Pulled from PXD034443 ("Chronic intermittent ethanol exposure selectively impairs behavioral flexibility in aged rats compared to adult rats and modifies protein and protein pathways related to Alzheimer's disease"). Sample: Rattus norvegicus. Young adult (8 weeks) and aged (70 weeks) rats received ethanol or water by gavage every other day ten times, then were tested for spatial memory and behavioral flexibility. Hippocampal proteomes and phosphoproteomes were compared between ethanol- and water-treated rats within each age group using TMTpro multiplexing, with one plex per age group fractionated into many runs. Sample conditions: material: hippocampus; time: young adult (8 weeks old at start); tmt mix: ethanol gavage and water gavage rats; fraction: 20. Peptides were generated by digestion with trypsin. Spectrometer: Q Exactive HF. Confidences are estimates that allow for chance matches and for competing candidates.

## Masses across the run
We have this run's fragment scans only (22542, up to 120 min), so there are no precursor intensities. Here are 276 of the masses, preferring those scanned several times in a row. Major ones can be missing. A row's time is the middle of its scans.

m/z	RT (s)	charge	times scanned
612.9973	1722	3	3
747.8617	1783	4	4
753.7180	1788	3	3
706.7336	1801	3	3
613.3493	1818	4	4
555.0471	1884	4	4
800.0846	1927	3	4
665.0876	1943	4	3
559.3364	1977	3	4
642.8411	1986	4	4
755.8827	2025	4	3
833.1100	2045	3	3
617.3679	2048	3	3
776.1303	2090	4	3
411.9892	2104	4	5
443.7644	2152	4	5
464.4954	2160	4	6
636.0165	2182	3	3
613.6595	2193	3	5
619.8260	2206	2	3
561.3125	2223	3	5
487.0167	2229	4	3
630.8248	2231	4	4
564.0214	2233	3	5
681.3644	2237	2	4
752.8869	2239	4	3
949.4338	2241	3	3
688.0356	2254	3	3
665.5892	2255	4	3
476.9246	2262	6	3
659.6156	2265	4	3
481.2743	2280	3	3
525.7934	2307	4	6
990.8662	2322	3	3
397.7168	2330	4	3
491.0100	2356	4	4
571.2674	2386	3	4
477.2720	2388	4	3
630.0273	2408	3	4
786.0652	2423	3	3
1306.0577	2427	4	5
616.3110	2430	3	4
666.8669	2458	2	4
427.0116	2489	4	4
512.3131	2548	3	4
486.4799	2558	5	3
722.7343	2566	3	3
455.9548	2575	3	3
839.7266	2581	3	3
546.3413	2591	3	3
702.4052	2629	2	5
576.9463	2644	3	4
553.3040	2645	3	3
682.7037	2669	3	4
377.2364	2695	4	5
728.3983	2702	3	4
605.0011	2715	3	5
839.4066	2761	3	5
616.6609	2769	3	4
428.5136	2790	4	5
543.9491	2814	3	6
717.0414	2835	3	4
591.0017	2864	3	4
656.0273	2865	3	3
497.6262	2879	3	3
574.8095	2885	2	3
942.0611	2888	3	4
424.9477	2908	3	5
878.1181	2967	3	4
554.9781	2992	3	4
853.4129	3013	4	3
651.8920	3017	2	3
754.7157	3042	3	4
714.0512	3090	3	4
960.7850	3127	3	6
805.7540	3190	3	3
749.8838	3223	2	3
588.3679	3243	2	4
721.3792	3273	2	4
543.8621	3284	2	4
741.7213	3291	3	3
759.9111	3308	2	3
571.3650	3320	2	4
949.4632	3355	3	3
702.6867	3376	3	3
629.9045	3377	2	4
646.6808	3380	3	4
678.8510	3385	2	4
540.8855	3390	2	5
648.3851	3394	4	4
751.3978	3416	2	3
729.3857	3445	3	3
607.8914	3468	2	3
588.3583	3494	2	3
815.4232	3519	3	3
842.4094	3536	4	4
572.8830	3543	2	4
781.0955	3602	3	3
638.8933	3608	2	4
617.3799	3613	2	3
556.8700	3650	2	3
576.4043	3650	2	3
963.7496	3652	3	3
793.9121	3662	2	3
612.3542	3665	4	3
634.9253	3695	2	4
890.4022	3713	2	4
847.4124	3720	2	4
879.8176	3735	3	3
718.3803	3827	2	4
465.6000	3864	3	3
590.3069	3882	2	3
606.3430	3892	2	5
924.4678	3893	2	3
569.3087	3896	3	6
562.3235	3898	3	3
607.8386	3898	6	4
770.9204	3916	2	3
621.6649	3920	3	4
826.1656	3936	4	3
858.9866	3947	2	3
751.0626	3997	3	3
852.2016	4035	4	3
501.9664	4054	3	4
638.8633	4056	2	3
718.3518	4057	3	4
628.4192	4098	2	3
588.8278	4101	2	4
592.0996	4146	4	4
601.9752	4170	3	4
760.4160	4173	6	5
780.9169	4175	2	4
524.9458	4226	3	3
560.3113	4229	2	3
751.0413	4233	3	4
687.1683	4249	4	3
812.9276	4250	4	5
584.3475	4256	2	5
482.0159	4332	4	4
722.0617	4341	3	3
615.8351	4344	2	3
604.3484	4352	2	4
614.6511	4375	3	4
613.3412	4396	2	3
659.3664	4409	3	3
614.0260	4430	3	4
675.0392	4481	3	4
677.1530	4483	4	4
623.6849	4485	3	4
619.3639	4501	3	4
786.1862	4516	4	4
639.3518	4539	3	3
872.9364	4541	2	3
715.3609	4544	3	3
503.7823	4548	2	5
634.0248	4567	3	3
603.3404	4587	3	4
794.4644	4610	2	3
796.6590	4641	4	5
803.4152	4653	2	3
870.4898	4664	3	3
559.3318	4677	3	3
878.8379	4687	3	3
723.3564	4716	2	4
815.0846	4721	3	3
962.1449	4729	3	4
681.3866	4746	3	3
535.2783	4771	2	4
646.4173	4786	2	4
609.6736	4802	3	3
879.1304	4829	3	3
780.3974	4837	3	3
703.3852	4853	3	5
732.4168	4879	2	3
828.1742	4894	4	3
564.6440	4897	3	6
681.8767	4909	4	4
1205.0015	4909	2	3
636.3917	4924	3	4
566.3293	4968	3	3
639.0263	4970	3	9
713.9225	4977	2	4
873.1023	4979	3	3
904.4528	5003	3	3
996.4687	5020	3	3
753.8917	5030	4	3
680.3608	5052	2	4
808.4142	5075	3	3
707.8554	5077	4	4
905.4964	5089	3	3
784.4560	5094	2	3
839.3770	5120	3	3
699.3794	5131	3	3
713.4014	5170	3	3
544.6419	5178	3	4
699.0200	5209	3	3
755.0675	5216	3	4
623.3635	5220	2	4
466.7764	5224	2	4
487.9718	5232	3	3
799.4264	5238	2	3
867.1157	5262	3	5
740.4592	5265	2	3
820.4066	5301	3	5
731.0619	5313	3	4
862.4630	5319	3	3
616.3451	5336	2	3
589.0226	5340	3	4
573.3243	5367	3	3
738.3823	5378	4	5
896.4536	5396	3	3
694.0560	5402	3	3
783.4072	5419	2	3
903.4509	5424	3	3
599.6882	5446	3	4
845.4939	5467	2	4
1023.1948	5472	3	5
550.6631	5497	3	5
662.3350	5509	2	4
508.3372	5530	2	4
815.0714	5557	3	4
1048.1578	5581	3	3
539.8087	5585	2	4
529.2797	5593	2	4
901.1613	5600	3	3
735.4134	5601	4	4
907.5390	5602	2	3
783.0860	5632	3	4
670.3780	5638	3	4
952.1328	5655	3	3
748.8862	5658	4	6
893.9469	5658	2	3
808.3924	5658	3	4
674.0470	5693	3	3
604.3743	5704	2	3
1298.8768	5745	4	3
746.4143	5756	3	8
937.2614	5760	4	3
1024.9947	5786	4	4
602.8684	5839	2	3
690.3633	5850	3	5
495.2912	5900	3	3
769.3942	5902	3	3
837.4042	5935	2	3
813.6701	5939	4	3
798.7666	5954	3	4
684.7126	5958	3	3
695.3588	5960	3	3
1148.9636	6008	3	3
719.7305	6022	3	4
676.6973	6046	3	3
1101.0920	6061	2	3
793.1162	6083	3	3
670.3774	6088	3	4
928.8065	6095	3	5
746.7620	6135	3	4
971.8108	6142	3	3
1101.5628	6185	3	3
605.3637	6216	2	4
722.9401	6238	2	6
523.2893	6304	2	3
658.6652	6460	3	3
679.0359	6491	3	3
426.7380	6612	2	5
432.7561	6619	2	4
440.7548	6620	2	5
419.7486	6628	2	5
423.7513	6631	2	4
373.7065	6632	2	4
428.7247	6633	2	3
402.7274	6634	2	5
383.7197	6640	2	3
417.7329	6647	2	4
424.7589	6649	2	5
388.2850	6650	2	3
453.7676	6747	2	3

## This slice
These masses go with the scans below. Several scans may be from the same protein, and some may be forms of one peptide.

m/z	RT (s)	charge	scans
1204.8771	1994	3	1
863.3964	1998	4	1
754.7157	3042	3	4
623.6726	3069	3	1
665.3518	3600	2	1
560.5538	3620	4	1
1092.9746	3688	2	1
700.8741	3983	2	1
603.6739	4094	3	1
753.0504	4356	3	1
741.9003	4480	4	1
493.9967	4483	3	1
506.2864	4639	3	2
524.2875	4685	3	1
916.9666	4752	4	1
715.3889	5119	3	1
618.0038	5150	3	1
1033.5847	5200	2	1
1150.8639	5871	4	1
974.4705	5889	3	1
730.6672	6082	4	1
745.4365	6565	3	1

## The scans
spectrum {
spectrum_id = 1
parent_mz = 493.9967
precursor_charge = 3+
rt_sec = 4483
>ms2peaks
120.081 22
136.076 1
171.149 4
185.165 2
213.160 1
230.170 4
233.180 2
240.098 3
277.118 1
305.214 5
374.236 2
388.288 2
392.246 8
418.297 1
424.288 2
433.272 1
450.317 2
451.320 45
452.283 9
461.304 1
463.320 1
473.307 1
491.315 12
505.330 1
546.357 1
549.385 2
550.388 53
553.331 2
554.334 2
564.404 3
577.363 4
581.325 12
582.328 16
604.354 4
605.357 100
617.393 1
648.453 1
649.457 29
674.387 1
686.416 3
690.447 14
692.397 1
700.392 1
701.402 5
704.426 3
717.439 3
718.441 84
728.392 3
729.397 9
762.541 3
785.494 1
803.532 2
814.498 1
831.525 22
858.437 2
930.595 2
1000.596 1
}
Peak assignments: internal LV-CO (185.165), internal LV (213.160), tag ion (305.214), b1 (392.246), y1 (451.320), a2 (463.320), b2-H2O (473.307), b2 (491.315), y2 (550.388), a3 (577.363), b3 (605.357), y3 (649.457), a4 (690.447), b4 (718.441), y4 (762.541), a5 (803.532), b5-NH3 (814.498), b5 (831.525), b6 (930.595)
Sequence: (tmtpro)-SVNLLVVK(tmtpro)
Match confidence: 0.99

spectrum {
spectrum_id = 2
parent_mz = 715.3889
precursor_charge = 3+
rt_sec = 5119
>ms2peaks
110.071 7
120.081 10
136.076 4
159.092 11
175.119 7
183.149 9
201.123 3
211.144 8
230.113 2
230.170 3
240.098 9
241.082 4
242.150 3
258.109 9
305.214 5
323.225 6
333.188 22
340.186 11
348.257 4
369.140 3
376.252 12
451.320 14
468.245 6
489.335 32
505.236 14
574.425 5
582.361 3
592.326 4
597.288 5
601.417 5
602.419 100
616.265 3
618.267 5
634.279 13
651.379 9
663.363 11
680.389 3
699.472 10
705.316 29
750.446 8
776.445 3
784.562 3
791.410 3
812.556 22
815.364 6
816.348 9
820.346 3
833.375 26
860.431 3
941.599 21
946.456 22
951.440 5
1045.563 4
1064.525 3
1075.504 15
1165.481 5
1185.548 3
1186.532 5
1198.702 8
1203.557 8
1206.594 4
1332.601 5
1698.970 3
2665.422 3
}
Peak assignments: y1 (175.119), internal LP-CO (183.149), internal LP (211.144), internal EQ-CO (230.113), internal EQ-H2O (240.098), internal LQ (242.150), internal EQ (258.109), tag ion (305.214), y3 (333.188), internal PLE (340.186), a1 (348.257), b1 (376.252), internal PLEQ (468.245), b2 (489.335), y5 (505.236), a3 (574.425), internal PLEQE (597.288), b3 (602.419), y6-H2O (616.265), y6 (634.279), b4 (699.472), y7 (705.316), a5 (784.562), b5 (812.556), y8-H2O (815.364), y8-NH3 (816.348), y8 (833.375), b6 (941.599), y9 (946.456), y10 (1075.504), y11-H2O (1185.548), y11-NH3 (1186.532), b8 (1198.702), y11 (1203.557), y12 (1332.601)
Sequence: (tmtpro)-ALLPLEQELQAEGDGTR
Match confidence: 0.99

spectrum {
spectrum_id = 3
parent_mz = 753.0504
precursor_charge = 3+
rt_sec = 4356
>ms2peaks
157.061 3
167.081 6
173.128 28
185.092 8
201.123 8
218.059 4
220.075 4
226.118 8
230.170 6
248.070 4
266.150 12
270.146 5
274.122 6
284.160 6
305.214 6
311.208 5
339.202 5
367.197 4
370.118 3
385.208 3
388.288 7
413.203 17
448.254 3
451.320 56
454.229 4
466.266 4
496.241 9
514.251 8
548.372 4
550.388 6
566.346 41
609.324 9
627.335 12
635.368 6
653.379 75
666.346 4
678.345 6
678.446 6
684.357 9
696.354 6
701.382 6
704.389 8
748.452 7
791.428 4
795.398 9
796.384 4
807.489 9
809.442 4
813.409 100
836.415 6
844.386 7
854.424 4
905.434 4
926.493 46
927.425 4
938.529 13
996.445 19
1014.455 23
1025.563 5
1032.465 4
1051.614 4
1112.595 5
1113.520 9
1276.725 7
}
Peak assignments: internal PS-H2O (167.081), a2 (173.128), internal PS (185.092), b2 (201.123), internal GC(cam) (218.059), internal C(cam)S-CO (220.075), internal C(cam)S (248.070), internal PSV-H2O (266.150), internal IC(cam) (274.122), internal PSV (284.160), tag ion (305.214), b4-H2O (367.197), b4 (385.208), internal PSVE (413.203), y1 (451.320), b5-H2O (466.266), internal PSVET (514.251), y2 (566.346), internal PSVETL (627.335), y3-H2O (635.368), y3 (653.379), b7-H2O (696.354), y4-H2O (795.398), y4-NH3 (796.384), b8-H2O (809.442), y4 (813.409), y5 (926.493), y6 (1025.563), y7 (1112.595)
Sequence: SLPSVETLGC(cam)TSVIC(cam)SDK(tmtpro)
Match confidence: 0.99

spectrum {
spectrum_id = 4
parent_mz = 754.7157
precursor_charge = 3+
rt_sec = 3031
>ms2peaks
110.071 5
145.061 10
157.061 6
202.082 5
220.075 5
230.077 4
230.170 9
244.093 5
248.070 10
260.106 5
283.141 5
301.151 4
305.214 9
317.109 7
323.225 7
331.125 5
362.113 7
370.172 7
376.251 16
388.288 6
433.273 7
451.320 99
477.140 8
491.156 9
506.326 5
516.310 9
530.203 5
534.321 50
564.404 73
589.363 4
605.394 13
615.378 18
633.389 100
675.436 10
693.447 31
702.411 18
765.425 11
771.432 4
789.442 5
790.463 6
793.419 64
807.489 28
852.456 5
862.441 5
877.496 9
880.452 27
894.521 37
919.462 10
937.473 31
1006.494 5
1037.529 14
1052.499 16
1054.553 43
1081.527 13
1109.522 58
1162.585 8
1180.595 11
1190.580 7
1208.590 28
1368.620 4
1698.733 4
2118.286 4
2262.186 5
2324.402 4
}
Peak assignments: internal SG (145.061), internal SN (202.082), internal C(cam)S-CO (220.075), internal GN(deam)G (230.077), internal NE (244.093), internal C(cam)S (248.070), internal VC(cam) (260.106), tag ion (305.214), internal SGN(deam)G (317.109), internal SNE (331.125), internal C(cam)SN (362.113), b1 (376.251), b2 (433.273), y1 (451.320), internal C(cam)SNE (491.156), a3 (506.326), b3-H2O (516.310), b3 (534.321), y2 (564.404), a4 (605.394), b4-H2O (615.378), b4 (633.389), y3-H2O (675.436), y3 (693.447), a5 (765.425), y4-NH3 (790.463), b5 (793.419), y4 (807.489), a6 (852.456), b6-H2O (862.441), y5-NH3 (877.496), b6 (880.452), y5 (894.521), b7-H2O (919.462), b7 (937.473), y6-NH3 (1037.529), b8 (1052.499), y6 (1054.553), a9 (1081.527), b9 (1109.522), a10 (1180.595), b10-H2O (1190.580), b10 (1208.590), b11 (1368.620), b14 (1698.733)
Sequence: (tmtpro)-AGTVC(cam)SGN(deam)GVC(cam)SNELK(tmtpro)
Match confidence: 0.99

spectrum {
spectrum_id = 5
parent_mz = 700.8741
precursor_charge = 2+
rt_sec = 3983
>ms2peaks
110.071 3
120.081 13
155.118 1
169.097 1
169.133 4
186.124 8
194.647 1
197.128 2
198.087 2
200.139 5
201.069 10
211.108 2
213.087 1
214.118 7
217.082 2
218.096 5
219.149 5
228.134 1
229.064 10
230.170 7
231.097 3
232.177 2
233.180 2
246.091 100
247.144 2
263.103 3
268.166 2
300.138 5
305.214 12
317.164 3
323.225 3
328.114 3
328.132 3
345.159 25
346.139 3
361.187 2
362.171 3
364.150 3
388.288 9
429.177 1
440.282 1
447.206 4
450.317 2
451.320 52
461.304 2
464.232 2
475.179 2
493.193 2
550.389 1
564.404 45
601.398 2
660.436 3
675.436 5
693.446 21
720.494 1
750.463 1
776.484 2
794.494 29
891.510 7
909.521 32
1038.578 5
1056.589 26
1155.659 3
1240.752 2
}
Peak assignments: immonium F (120.081), internal NV-CO (186.124), internal TE-H2O (213.087), internal NV (214.118), internal DT (217.082), a2 (218.096), internal VF-CO (219.149), b2-NH3 (229.064), internal TE (231.097), b2 (246.091), internal VF (247.144), internal FD (263.103), tag ion (305.214), a3 (317.164), b3-NH3 (328.132), b3 (345.159), internal FDT-H2O (346.139), internal NVF (361.187), internal VFD (362.171), internal FDT (364.150), y1 (451.320), internal FDTE (493.193), y2 (564.404), y3-H2O (675.436), y3 (693.446), y4-H2O (776.484), y4 (794.494), y5-H2O (891.510), y5 (909.521), y6-H2O (1038.578), y6 (1056.589), y7 (1155.659)
Sequence: MNVFDTELK(tmtpro)
Match confidence: 0.99

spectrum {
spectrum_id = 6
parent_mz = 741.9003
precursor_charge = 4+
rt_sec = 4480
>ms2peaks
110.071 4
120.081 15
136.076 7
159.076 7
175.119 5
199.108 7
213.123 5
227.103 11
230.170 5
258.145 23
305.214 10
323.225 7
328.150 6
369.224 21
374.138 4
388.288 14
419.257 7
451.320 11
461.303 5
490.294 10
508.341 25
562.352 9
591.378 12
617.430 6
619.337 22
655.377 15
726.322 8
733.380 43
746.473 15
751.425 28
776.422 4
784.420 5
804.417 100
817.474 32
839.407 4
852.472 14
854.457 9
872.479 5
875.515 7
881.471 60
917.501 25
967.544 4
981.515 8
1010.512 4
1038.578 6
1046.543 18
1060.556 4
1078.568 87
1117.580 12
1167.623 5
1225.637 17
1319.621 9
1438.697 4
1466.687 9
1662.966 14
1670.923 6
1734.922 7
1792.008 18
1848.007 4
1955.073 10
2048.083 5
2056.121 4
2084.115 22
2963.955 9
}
Peak assignments: immonium Y (136.076), internal EP-CO (199.108), internal EP (227.103), tag ion (305.214), internal PEM(ox) (374.138), b1 (419.257), y1 (451.320), b2 (490.294), y2 (508.341), internal K(tmtpro)E (562.352), y3-CH4SO (591.378), internal ALK(tmtpro) (617.430), b3 (619.337), y3 (655.377), b4 (733.380), internal EALK(tmtpro) (746.473), a5 (776.422), y4 (784.420), b5 (804.417), y5-CH4SO (817.474), internal K(tmtpro)EYE (854.457), y5 (881.471), b6 (917.501), y6 (1010.512), b7 (1046.543), b8 (1117.580), b10 (1662.966), y9-CH4SO (1670.923), y9 (1734.922), b11 (1792.008), y10 (1848.007), b12 (1955.073), y12 (2048.083), a13 (2056.121), b13 (2084.115)
Sequence: (tmtpro)-NAENAIEALK(tmtpro)EYEPEM(ox)GK(tmtpro)
Match confidence: 0.99

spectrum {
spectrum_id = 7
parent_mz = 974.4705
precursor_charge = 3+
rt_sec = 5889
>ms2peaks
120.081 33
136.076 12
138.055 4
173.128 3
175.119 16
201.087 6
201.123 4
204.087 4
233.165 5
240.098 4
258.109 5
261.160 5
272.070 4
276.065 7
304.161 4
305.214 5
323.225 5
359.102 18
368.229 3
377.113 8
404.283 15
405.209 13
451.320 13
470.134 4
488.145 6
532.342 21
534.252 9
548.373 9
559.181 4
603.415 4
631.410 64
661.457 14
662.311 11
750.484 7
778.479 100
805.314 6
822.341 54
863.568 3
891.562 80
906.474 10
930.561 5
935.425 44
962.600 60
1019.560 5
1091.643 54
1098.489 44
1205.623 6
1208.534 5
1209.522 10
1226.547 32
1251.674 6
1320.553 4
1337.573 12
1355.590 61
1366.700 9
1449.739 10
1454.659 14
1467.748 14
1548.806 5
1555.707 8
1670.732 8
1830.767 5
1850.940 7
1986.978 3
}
Peak assignments: immonium F (120.081), immonium Y (136.076), internal TV-CO (173.128), y1 (175.119), internal AE (201.087), internal TV (201.123), internal FL-CO (233.165), internal EQ-H2O (240.098), internal EQ (258.109), internal FL (261.160), internal C(cam)D (276.065), y2 (304.161), tag ion (305.214), internal C(cam)DT-H2O (359.102), internal C(cam)DT (377.113), b1 (404.283), y3 (405.209), b2 (532.342), y4 (534.252), a3 (603.415), b3 (631.410), y5 (662.311), a4 (750.484), b4 (778.479), y6-NH3 (805.314), y6 (822.341), a5 (863.568), b5 (891.562), y7 (935.425), b6 (962.600), b7 (1091.643), y8 (1098.489), y9-H2O (1208.534), y9-NH3 (1209.522), y9 (1226.547), b8 (1251.674), y10-H2O (1337.573), y10 (1355.590), b9 (1366.700), b10-H2O (1449.739), y11 (1454.659), b10 (1467.748), b11-H2O (1548.806), y12 (1555.707), y13 (1670.732), y14 (1830.767), b14 (1986.978)
Sequence: (tmtpro)-VQVFLAEC(cam)DTVEQYIC(cam)QETER
Match confidence: 0.99

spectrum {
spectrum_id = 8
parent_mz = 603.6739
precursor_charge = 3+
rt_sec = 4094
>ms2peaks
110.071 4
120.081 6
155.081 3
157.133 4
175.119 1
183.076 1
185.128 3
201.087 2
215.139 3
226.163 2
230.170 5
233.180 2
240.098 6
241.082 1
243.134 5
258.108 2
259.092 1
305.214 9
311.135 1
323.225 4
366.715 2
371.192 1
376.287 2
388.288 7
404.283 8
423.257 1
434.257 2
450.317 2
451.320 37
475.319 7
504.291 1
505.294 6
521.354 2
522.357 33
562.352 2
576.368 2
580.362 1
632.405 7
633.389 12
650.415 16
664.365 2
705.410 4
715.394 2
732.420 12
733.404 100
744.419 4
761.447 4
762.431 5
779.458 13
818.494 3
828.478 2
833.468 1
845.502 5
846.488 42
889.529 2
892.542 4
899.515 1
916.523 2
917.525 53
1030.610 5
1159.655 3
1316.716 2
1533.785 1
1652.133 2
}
Peak assignments: none made
Sequence: unknown

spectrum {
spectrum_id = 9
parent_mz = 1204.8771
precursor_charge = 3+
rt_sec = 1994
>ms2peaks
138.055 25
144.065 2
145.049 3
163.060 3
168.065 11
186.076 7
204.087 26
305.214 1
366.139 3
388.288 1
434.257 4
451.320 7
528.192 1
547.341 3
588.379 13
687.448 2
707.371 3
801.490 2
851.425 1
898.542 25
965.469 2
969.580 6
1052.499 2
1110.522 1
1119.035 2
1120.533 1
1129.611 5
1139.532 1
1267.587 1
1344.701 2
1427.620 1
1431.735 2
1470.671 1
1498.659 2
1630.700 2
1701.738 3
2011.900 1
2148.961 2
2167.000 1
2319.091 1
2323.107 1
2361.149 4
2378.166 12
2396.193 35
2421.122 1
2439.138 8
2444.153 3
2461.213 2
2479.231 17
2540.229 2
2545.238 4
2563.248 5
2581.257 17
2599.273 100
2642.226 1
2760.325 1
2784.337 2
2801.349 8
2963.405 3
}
Peak assignments: HexNAc fragment (138.055), HexNAc fragment (144.065), HexNAc-2H2O (168.065), HexNAc-H2O (186.076), HexNAc (204.087), tag ion (305.214), HexHexNAc (366.139), b1 (434.257), y1 (451.320), Hex2HexNAc (528.192), b2 (547.341), y2 (588.379), y3 (687.448), b3 (707.371), y4 (801.490), b5 (851.425), y5 (898.542), b6 (965.469), y6 (969.580), b7 (1052.499), y7 (1129.611), b8 (1139.532), b9 (1267.587), y9 (1344.701), b10 (1427.620), y10 (1431.735), a11 (1470.671), b11 (1498.659), Y0 (2396.193), Y1 (2599.273)
Sequence: (tmtpro)-EIC(cam)SGN(HexNAc2Hex5)SSQC(cam)APNVHK(tmtpro)
Match confidence: 0.90

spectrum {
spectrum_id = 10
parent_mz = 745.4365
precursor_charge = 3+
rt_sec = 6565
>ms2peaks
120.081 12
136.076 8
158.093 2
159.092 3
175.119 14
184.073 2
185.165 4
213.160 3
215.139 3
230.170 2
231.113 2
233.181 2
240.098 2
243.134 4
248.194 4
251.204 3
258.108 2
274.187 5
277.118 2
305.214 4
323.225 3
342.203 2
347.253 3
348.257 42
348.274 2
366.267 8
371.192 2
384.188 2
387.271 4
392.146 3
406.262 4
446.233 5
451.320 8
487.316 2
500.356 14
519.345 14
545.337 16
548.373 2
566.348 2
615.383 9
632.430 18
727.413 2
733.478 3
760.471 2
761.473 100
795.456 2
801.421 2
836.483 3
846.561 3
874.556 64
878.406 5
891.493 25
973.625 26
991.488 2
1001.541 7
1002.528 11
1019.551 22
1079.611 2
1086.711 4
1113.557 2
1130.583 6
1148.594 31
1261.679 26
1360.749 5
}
Peak assignments: immonium F (120.081), y1-NH3 (158.093), y1 (175.119), internal LV-CO (185.165), internal LV (213.160), internal LE-CO (215.139), internal EQ-H2O (240.098), internal LE (243.134), internal EQ (258.108), y2 (274.187), internal FE (277.118), tag ion (305.214), internal ELV (342.203), internal IEQ (371.192), y3 (387.271), internal FED (392.146), b1 (406.262), y4 (500.356), b2 (519.345), y5 (615.383), b3 (632.430), a4 (733.478), b4 (761.473), a5 (846.561), b5 (874.556), y7 (891.493), b6 (973.625), y8-H2O (1001.541), y8-NH3 (1002.528), y8 (1019.551), b7 (1086.711), y9-H2O (1130.583), y9 (1148.594), y10 (1261.679), y11 (1360.749)
Sequence: (tmtpro)-TLLELVIEQFEDLLVR
Match confidence: 0.99

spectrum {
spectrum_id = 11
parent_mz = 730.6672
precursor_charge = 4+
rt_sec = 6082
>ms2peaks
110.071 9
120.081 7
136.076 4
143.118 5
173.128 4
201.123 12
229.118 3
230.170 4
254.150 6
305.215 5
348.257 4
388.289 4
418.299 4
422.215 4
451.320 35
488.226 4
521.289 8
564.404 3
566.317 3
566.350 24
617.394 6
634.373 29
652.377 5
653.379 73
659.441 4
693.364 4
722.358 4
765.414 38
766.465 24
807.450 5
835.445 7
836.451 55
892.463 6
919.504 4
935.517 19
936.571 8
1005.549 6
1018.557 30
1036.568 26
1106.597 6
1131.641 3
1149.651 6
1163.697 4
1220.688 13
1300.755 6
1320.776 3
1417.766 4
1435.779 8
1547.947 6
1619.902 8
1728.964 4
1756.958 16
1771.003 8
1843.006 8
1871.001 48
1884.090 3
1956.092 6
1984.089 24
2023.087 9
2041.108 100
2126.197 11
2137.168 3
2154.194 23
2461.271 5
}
Peak assignments: immonium H (110.071), internal VT-CO (173.128), internal VT (201.123), internal DL (229.118), tag ion (305.215), internal HNIG (422.215), y1 (451.320), b2 (521.289), y2 (566.350), b3 (634.373), y3 (653.379), b4 (765.414), y4 (766.465), b5 (836.451), b6 (935.517), y6 (936.571), b7-H2O (1018.557), b7 (1036.568), b8-H2O (1131.641), b8 (1149.651), y8 (1163.697), b9 (1220.688), y9 (1300.755), b11-H2O (1417.766), b11 (1435.779), b13 (1619.902), a14 (1728.964), b14 (1756.958), y14 (1771.003), a15 (1843.006), b15 (1871.001), y15 (1884.090), a16 (1956.092), b16 (1984.089), b17-H2O (2023.087), b17 (2041.108), a18 (2126.197), b18-NH3 (2137.168), b18 (2154.194)
Sequence: (tmtpro)-TDLMAVTLAQSLAHNIGIISDK(tmtpro)
Match confidence: 0.99

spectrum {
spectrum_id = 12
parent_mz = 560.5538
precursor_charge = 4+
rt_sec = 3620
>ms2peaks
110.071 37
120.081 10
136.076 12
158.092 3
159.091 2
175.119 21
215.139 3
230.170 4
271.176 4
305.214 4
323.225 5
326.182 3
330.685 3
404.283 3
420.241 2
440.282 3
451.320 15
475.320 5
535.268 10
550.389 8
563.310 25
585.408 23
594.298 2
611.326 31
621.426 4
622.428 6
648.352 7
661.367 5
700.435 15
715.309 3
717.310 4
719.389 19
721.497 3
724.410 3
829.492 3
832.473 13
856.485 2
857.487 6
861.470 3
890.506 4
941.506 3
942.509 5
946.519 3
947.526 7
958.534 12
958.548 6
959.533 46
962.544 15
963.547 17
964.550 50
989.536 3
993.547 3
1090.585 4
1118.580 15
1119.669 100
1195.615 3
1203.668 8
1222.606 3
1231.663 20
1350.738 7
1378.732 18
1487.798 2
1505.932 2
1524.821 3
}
Peak assignments: none made
Sequence: unknown

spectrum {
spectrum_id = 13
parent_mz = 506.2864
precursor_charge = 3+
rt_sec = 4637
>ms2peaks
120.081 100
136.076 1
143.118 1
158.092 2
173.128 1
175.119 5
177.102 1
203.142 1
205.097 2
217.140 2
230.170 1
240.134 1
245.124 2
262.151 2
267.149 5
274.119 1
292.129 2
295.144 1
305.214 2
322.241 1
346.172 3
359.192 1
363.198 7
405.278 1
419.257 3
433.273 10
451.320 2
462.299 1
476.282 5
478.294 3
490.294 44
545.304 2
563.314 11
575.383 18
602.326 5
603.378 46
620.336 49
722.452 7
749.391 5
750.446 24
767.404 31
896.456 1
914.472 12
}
Peak assignments: immonium F (120.081), y1-NH3 (158.092), y1 (175.119), internal FG-CO (177.102), internal FG (205.097), y2-NH3 (245.124), y2 (262.151), internal FF-CO (267.149), internal FGS-H2O (274.119), internal FGS (292.129), internal FF (295.144), tag ion (305.214), y3-NH3 (346.172), internal GSLT (359.192), y3 (363.198), a1 (405.278), b1 (433.273), a2 (462.299), y4 (476.282), b2 (490.294), y5-H2O (545.304), y5 (563.314), a3 (575.383), y6-H2O (602.326), b3 (603.378), y6 (620.336), a4 (722.452), y7-H2O (749.391), b4 (750.446), y7 (767.404), y8-H2O (896.456), y8 (914.472)
Sequence: (tmtpro)-QGLFFGSLTSR
Match confidence: 0.99

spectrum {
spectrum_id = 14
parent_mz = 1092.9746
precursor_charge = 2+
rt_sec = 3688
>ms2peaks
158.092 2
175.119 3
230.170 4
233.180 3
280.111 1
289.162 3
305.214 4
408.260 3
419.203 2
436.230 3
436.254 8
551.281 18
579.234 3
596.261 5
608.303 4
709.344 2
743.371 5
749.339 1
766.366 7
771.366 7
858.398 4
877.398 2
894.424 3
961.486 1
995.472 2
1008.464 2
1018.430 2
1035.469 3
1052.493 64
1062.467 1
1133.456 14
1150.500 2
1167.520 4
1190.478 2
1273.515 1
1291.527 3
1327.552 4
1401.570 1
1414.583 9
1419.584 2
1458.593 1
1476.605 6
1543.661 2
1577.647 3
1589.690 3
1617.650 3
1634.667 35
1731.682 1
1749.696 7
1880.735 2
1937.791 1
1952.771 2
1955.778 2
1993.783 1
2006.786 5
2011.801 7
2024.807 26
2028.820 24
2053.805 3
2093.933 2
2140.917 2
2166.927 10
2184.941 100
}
Peak assignments: y1-NH3 (158.092), y1 (175.119), y3 (289.162), tag ion (305.214), a1 (408.260), y4-NH3 (419.203), y4 (436.230), b1 (436.254), b2 (551.281), y5-NH3 (579.234), y5 (596.261), b3 (608.303), y6 (709.344), a4 (743.371), y7-NH3 (749.339), y7 (766.366), b4 (771.366), b5 (858.398), y8-NH3 (877.398), y8 (894.424), y9 (995.472), b6 (1018.430), y10-NH3 (1035.469), y10 (1052.493), b7 (1133.456), y11-NH3 (1150.500), y11 (1167.520), b8 (1190.478), b9-H2O (1273.515), b9 (1291.527), y12 (1327.552), b10-H2O (1401.570), y13 (1414.583), b10 (1419.584), b11-H2O (1458.593), b11 (1476.605), y14 (1577.647), b12 (1589.690), y15-NH3 (1617.650), y15 (1634.667), precursor (2184.941)
Sequence: (tmtpro)-MDGYSC(cam)DGTQGIC(cam)FGGR
Match confidence: 0.99

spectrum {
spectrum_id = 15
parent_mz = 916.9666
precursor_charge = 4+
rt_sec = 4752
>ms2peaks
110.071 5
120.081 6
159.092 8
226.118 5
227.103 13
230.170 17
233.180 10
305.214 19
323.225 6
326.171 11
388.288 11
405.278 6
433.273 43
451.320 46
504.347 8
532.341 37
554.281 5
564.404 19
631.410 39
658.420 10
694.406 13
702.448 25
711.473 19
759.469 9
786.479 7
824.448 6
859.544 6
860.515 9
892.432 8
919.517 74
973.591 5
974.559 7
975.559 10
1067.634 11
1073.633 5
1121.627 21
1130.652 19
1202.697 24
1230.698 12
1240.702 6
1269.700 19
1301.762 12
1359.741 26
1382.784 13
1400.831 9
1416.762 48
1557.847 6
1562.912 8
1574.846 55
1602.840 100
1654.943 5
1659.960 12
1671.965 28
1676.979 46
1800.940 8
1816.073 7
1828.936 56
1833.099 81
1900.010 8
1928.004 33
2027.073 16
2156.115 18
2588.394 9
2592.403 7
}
Peak assignments: immonium W (159.092), tag ion (305.214), internal PEV (326.171), internal PEVVE (554.281), internal PQK(tmtpro) (658.420), y3 (694.406), internal PQK(tmtpro)Q (786.479), y5 (919.517), b4 (1067.634), a5 (1202.697), b5 (1230.698), b6 (1359.741), b7 (1416.762), a8 (1574.846), b8 (1602.840), a10 (1800.940), b10 (1828.936), a11 (1900.010), b11 (1928.004), b12 (2027.073), b13 (2156.115)
Sequence: (tmtpro)-DTNK(tmtpro)YEGWPEVVEMEGC(cam)IPQK(tmtpro)QD
Match confidence: 0.99
Apparently also in the isolation window: (tmtpro)-QVVAGTNFFIK(tmtpro), 2+, precursor 916.55. Ions: y1 (451.320), b2 (532.341), y2 (564.404), b3 (631.410), b4 (702.448), y3 (711.473), b5 (759.469), b6 (860.515), b7 (974.559), y6 (1073.633), b8 (1121.627), y7 (1130.652)

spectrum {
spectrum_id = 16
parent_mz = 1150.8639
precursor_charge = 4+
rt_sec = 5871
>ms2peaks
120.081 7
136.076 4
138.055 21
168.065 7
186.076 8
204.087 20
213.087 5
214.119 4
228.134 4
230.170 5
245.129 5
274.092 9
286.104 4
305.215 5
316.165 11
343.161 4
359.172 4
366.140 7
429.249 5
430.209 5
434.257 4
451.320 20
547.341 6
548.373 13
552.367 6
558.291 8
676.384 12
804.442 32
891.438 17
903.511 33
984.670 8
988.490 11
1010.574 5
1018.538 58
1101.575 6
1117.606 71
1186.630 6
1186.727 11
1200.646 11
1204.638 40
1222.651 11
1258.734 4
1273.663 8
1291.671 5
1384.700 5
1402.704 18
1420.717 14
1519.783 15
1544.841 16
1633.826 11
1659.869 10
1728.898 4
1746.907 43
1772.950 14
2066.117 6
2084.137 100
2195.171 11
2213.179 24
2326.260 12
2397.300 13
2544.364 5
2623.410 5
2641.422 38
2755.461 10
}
Peak assignments: immonium F (120.081), internal VN (214.119), internal QV (228.134), internal PF (245.129), tag ion (305.215), internal PFA (316.165), internal QVD (343.161), internal NPF (359.172), internal PFAL (429.249), internal NPFA (430.209), b1 (434.257), y1 (451.320), b2 (547.341), internal PFALE (558.291), b3 (676.384), b4 (804.442), b5 (903.511), y3 (984.670), b6 (1018.538), b7 (1117.606), b8-H2O (1186.630), y5 (1186.727), b8 (1204.638), b9-H2O (1273.663), b9 (1291.671), b10-H2O (1402.704), b10 (1420.717), b11 (1519.783), y8 (1544.841), b12 (1633.826), y9 (1659.869), b13-H2O (1728.898), b13 (1746.907), y10 (1772.950), y13-H2O (2066.117), y13 (2084.137), y14-H2O (2195.171), y14 (2213.179), y15 (2326.260), y16 (2397.300), y17 (2544.364), y18-H2O (2623.410), y18 (2641.422), y19 (2755.461)
Sequence: (tmtpro)-ELEQVDVSSEVNIVNPFALEPTILDNEDSDTK(tmtpro)K(tmtpro)
Match confidence: 0.99

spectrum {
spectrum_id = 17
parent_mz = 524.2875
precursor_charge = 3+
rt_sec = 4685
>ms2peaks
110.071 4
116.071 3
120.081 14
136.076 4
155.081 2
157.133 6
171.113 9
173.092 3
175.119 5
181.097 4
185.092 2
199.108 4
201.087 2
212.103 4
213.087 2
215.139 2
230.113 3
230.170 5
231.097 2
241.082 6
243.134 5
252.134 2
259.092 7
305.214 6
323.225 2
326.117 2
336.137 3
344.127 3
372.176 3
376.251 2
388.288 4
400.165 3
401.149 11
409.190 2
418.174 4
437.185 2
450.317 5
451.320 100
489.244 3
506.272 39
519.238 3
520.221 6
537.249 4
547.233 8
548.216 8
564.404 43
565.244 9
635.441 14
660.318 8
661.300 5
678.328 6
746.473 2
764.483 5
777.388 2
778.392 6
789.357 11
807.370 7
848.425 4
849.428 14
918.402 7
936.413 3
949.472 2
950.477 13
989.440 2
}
Peak assignments: immonium F (120.081), internal EA-CO (173.092), internal EA (201.087), b2-H2O (212.103), b2-NH3 (213.087), internal LE-CO (215.139), b2 (230.113), internal EE-CO (231.097), internal EE-H2O (241.082), internal LE (243.134), internal EE (259.092), tag ion (305.214), internal MGF (336.137), b3-NH3 (344.127), internal LEE (372.176), b4-H2O (400.165), b4-NH3 (401.149), b4 (418.174), internal TMGF (437.185), y1 (451.320), a5 (537.249), b5-H2O (547.233), b5-NH3 (548.216), y2 (564.404), b5 (565.244), y3 (635.441), b6-H2O (660.318), b6-NH3 (661.300), b6 (678.328), y4-H2O (746.473), y4 (764.483), b7-H2O (789.357), b7 (807.370), b8-H2O (918.402), b8 (936.413), b9-H2O (989.440)
Sequence: QTMGFLEEALK(tmtpro)
Match confidence: 0.99

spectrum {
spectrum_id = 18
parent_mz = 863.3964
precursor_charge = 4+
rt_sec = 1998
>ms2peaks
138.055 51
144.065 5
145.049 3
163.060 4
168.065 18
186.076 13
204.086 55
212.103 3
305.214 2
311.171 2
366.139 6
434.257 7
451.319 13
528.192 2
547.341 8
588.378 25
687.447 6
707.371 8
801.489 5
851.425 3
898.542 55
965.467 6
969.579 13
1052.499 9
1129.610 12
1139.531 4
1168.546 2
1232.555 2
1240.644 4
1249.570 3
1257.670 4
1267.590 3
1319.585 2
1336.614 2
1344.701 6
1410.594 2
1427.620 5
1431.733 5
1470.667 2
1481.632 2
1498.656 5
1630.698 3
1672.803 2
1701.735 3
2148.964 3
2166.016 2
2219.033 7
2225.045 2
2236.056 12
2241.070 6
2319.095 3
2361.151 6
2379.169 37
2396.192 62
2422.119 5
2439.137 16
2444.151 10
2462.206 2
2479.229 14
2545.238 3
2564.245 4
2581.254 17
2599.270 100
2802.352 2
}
Peak assignments: HexNAc fragment (138.055), HexNAc fragment (144.065), HexNAc-2H2O (168.065), HexNAc-H2O (186.076), HexNAc (204.086), internal PN (212.103), tag ion (305.214), internal PNV (311.171), HexHexNAc (366.139), b1 (434.257), y1 (451.319), Hex2HexNAc (528.192), b2 (547.341), y2 (588.378), y3 (687.447), b3 (707.371), y4 (801.489), b5 (851.425), y5 (898.542), b6 (965.467), y6 (969.579), b7 (1052.499), y7 (1129.610), b8 (1139.531), y8-NH3 (1240.644), b9-H2O (1249.570), y8 (1257.670), b9 (1267.590), y9 (1344.701), b10-NH3 (1410.594), b10 (1427.620), y10 (1431.733), a11 (1470.667), b11-NH3 (1481.632), b11 (1498.656), y13-NH3 (1672.803), Y0 (2396.192), Y1 (2599.270), Y2 (2802.352)
Sequence: (tmtpro)-EIC(cam)SGN(HexNAc2Hex4)SSQC(cam)APNVHK(tmtpro)
Match confidence: 0.90

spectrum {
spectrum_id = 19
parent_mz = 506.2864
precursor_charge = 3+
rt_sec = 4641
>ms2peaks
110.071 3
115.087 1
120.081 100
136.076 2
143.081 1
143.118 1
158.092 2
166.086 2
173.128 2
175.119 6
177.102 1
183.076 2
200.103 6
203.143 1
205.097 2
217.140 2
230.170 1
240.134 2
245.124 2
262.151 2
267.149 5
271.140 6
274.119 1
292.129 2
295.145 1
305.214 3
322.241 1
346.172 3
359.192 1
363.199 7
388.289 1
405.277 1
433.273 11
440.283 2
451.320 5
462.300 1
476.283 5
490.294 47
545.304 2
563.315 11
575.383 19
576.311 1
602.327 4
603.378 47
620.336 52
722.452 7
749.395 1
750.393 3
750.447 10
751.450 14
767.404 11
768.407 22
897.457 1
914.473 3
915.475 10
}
The same precursor as scan 13 and at about the same time. The peaks in common include that scan's y1, y2, y3, y4, y5, y6, y7 and y8.
Peak assignments: immonium F (120.081), y1-NH3 (158.092), y1 (175.119), internal FG-CO (177.102), internal FG (205.097), y2-NH3 (245.124), y2 (262.151), internal FF-CO (267.149), internal FGS-H2O (274.119), internal FGS (292.129), internal FF (295.145), tag ion (305.214), y3-NH3 (346.172), internal GSLT (359.192), y3 (363.199), a1 (405.277), b1 (433.273), a2 (462.300), y4 (476.283), b2 (490.294), y5-H2O (545.304), y5 (563.315), a3 (575.383), y6-H2O (602.327), b3 (603.378), y6 (620.336), a4 (722.452), y7-H2O (749.395), b4 (750.447), y7 (767.404), y8 (914.473)
Sequence: (tmtpro)-QGLFFGSLTSR
Match confidence: 0.99

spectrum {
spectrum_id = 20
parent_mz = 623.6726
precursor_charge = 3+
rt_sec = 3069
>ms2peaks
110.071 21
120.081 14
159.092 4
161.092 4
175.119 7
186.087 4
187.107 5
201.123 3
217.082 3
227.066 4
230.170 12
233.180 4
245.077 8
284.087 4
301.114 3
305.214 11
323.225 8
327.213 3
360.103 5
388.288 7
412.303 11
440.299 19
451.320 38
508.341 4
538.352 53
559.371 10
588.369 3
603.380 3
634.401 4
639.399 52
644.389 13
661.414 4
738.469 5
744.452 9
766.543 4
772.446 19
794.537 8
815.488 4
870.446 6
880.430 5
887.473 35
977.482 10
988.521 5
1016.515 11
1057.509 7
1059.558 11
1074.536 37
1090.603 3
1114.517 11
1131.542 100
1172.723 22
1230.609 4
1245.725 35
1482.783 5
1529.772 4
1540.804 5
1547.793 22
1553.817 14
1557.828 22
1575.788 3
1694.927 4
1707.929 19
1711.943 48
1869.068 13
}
Peak assignments: immonium F (120.081), internal GQ (186.087), internal VT (201.123), internal DE-CO (217.082), internal DE-H2O (227.066), internal DE (245.077), internal GQD (301.114), tag ion (305.214), b3 (327.213), internal DED (360.103), a4 (412.303), b4 (440.299), y1 (451.320), y2 (538.352), y3 (639.399), b6 (644.389), y4 (738.469), a7 (744.452), b7 (772.446), b8-NH3 (870.446), b8 (887.473), a9 (988.521), b9 (1016.515), b10-NH3 (1114.517), b10 (1131.542), b11 (1230.609)
Sequence: RIGIFGQDEDVTSK(tmtpro)
Match confidence: 0.99

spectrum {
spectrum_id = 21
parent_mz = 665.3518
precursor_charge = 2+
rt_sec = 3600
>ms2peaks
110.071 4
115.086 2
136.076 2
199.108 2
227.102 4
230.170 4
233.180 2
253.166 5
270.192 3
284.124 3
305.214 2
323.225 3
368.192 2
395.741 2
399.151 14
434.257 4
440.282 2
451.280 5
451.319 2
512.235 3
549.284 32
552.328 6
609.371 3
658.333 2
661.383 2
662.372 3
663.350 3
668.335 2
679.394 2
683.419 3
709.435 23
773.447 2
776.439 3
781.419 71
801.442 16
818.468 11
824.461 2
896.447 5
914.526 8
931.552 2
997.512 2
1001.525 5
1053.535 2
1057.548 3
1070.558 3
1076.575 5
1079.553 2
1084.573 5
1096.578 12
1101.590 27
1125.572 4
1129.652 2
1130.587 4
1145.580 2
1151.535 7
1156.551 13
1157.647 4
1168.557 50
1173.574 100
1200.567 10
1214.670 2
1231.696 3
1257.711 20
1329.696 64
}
Peak assignments: tag ion (305.214), b1 (434.257), b2 (549.284), b3 (662.372), y4 (668.335), y5 (781.419), y6 (896.447), precursor (1329.696)
Sequence: (tmtpro)-EDLT(ph)RRR
Match confidence: 0.65
Alternative assignments: (tmtpro)-EDLRT(ph)RR, probability 0.05; other, probability 0.30

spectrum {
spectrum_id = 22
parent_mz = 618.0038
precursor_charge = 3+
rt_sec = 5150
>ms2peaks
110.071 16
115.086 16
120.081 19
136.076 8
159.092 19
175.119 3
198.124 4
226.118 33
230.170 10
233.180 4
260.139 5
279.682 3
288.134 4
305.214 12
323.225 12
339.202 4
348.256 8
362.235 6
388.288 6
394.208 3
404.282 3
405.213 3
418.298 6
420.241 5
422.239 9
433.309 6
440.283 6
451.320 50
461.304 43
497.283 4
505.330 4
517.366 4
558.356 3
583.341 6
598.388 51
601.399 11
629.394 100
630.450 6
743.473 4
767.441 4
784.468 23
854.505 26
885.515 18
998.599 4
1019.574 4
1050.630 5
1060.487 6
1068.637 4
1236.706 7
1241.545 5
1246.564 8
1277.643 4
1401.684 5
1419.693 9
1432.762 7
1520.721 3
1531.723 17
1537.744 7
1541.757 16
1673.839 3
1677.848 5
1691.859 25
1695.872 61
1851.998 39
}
Peak assignments: none made
Sequence: no peptide assigned

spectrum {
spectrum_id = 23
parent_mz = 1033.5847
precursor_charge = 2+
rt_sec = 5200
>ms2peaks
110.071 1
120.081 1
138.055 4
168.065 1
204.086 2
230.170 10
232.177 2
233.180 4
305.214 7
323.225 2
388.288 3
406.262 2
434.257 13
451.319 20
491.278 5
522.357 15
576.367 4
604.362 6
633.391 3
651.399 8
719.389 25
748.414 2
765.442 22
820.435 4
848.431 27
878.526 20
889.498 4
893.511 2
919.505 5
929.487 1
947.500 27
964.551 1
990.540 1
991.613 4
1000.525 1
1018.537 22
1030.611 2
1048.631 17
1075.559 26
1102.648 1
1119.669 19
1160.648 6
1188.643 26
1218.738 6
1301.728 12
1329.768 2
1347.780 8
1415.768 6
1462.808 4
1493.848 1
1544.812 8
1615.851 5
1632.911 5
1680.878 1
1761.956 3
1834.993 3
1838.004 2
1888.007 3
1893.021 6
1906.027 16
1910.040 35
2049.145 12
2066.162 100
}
Peak assignments: tag ion (305.214), a1 (406.262), b1 (434.257), y1 (451.319), b2 (491.278), y2 (522.357), a3 (576.367), b3 (604.362), y3-H2O (633.391), y3 (651.399), b4 (719.389), y4-NH3 (748.414), y4 (765.442), a5 (820.435), b5 (848.431), y5 (878.526), a6 (919.505), b6-H2O (929.487), b6 (947.500), a7 (990.540), y6 (991.613), b7-H2O (1000.525), b7 (1018.537), y7 (1048.631), b8 (1075.559), y8-NH3 (1102.648), y8 (1119.669), a9 (1160.648), b9 (1188.643), y9 (1218.738), b10 (1301.728), y10-H2O (1329.768), y10 (1347.780), b11 (1415.768), y11 (1462.808), b12 (1544.812), b13 (1615.851), y13 (1632.911), precursor (2066.162)
Sequence: (tmtpro)-EGLDEVAGIINEAK(tmtpro)
Match confidence: 0.99

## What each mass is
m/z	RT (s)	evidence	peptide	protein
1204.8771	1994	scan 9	(tmtpro)-EIC(cam)SGN(HexNAc2Hex5)SSQC(cam)APNVHK(tmtpro)	Adam22
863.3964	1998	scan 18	(tmtpro)-EIC(cam)SGN(HexNAc2Hex4)SSQC(cam)APNVHK(tmtpro)	Adam22
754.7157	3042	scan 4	(tmtpro)-AGTVC(cam)SGN(deam)GVC(cam)SNELK(tmtpro)	Adam22
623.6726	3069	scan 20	RIGIFGQDEDVTSK(tmtpro)	Atp2a2
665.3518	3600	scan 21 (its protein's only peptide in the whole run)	(tmtpro)-EDLT(ph)RRR (uncertain)	Gba2, if the peptide is right (rests on one peptide)
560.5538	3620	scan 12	unknown	-
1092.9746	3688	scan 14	(tmtpro)-MDGYSC(cam)DGTQGIC(cam)FGGR	Adam22
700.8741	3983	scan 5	MNVFDTELK(tmtpro)	Atp2a2
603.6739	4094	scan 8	unknown	-
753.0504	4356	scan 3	SLPSVETLGC(cam)TSVIC(cam)SDK(tmtpro)	Atp2a2 (or a close relative)
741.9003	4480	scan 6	(tmtpro)-NAENAIEALK(tmtpro)EYEPEM(ox)GK(tmtpro)	Atp2a2 (or a close relative)
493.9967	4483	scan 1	(tmtpro)-SVNLLVVK(tmtpro)	Ckap5
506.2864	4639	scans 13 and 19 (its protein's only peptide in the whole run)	(tmtpro)-QGLFFGSLTSR	Timm50 (rests on one peptide)
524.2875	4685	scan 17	QTMGFLEEALK(tmtpro)	Exoc8
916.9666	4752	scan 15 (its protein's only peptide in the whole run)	(tmtpro)-DTNK(tmtpro)YEGWPEVVEMEGC(cam)IPQK(tmtpro)QD	Fam3c (rests on one peptide)
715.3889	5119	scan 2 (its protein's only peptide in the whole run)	(tmtpro)-ALLPLEQELQAEGDGTR	Pex10 (rests on one peptide)
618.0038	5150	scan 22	unknown	-
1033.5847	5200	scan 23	(tmtpro)-EGLDEVAGIINEAK(tmtpro)	Ckap5
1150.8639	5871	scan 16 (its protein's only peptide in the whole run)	(tmtpro)-ELEQVDVSSEVNIVNPFALEPTILDNEDSDTK(tmtpro)K(tmtpro)	Slc1a1 (rests on one peptide)
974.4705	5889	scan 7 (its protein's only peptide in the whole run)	(tmtpro)-VQVFLAEC(cam)DTVEQYIC(cam)QETER	Bag1 (rests on one peptide)
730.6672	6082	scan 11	(tmtpro)-TDLMAVTLAQSLAHNIGIISDK(tmtpro)	Adam22
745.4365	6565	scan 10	(tmtpro)-TLLELVIEQFEDLLVR	Atp2a2

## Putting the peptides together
- Scans 1 and 23: 2 peptides of Cytoskeleton-associated protein 5 (Ckap5, A0A8I6ALB1). These scans cover residues 879-892 and 1675-1682 of its 2040 residues.
- Scans 3, 5, 6, 10 and 20: 5 peptides of Sarcoplasmic/endoplasmic reticulum calcium ATPase 2 (Atp2a2, P11507). These scans cover residues 48-63, 111-128, 335-352, 452-460 and 637-650 of its 1043 residues. 2 of the peptides could also come from a close relative.
- Scans 4, 9, 11, 14 and 18: 4 peptides of ADAM metallopeptidase domain 22 (Adam22, A0A8I5Y6E8). These scans cover residues 360-381, 511-543 and 681-696 of its 967 residues.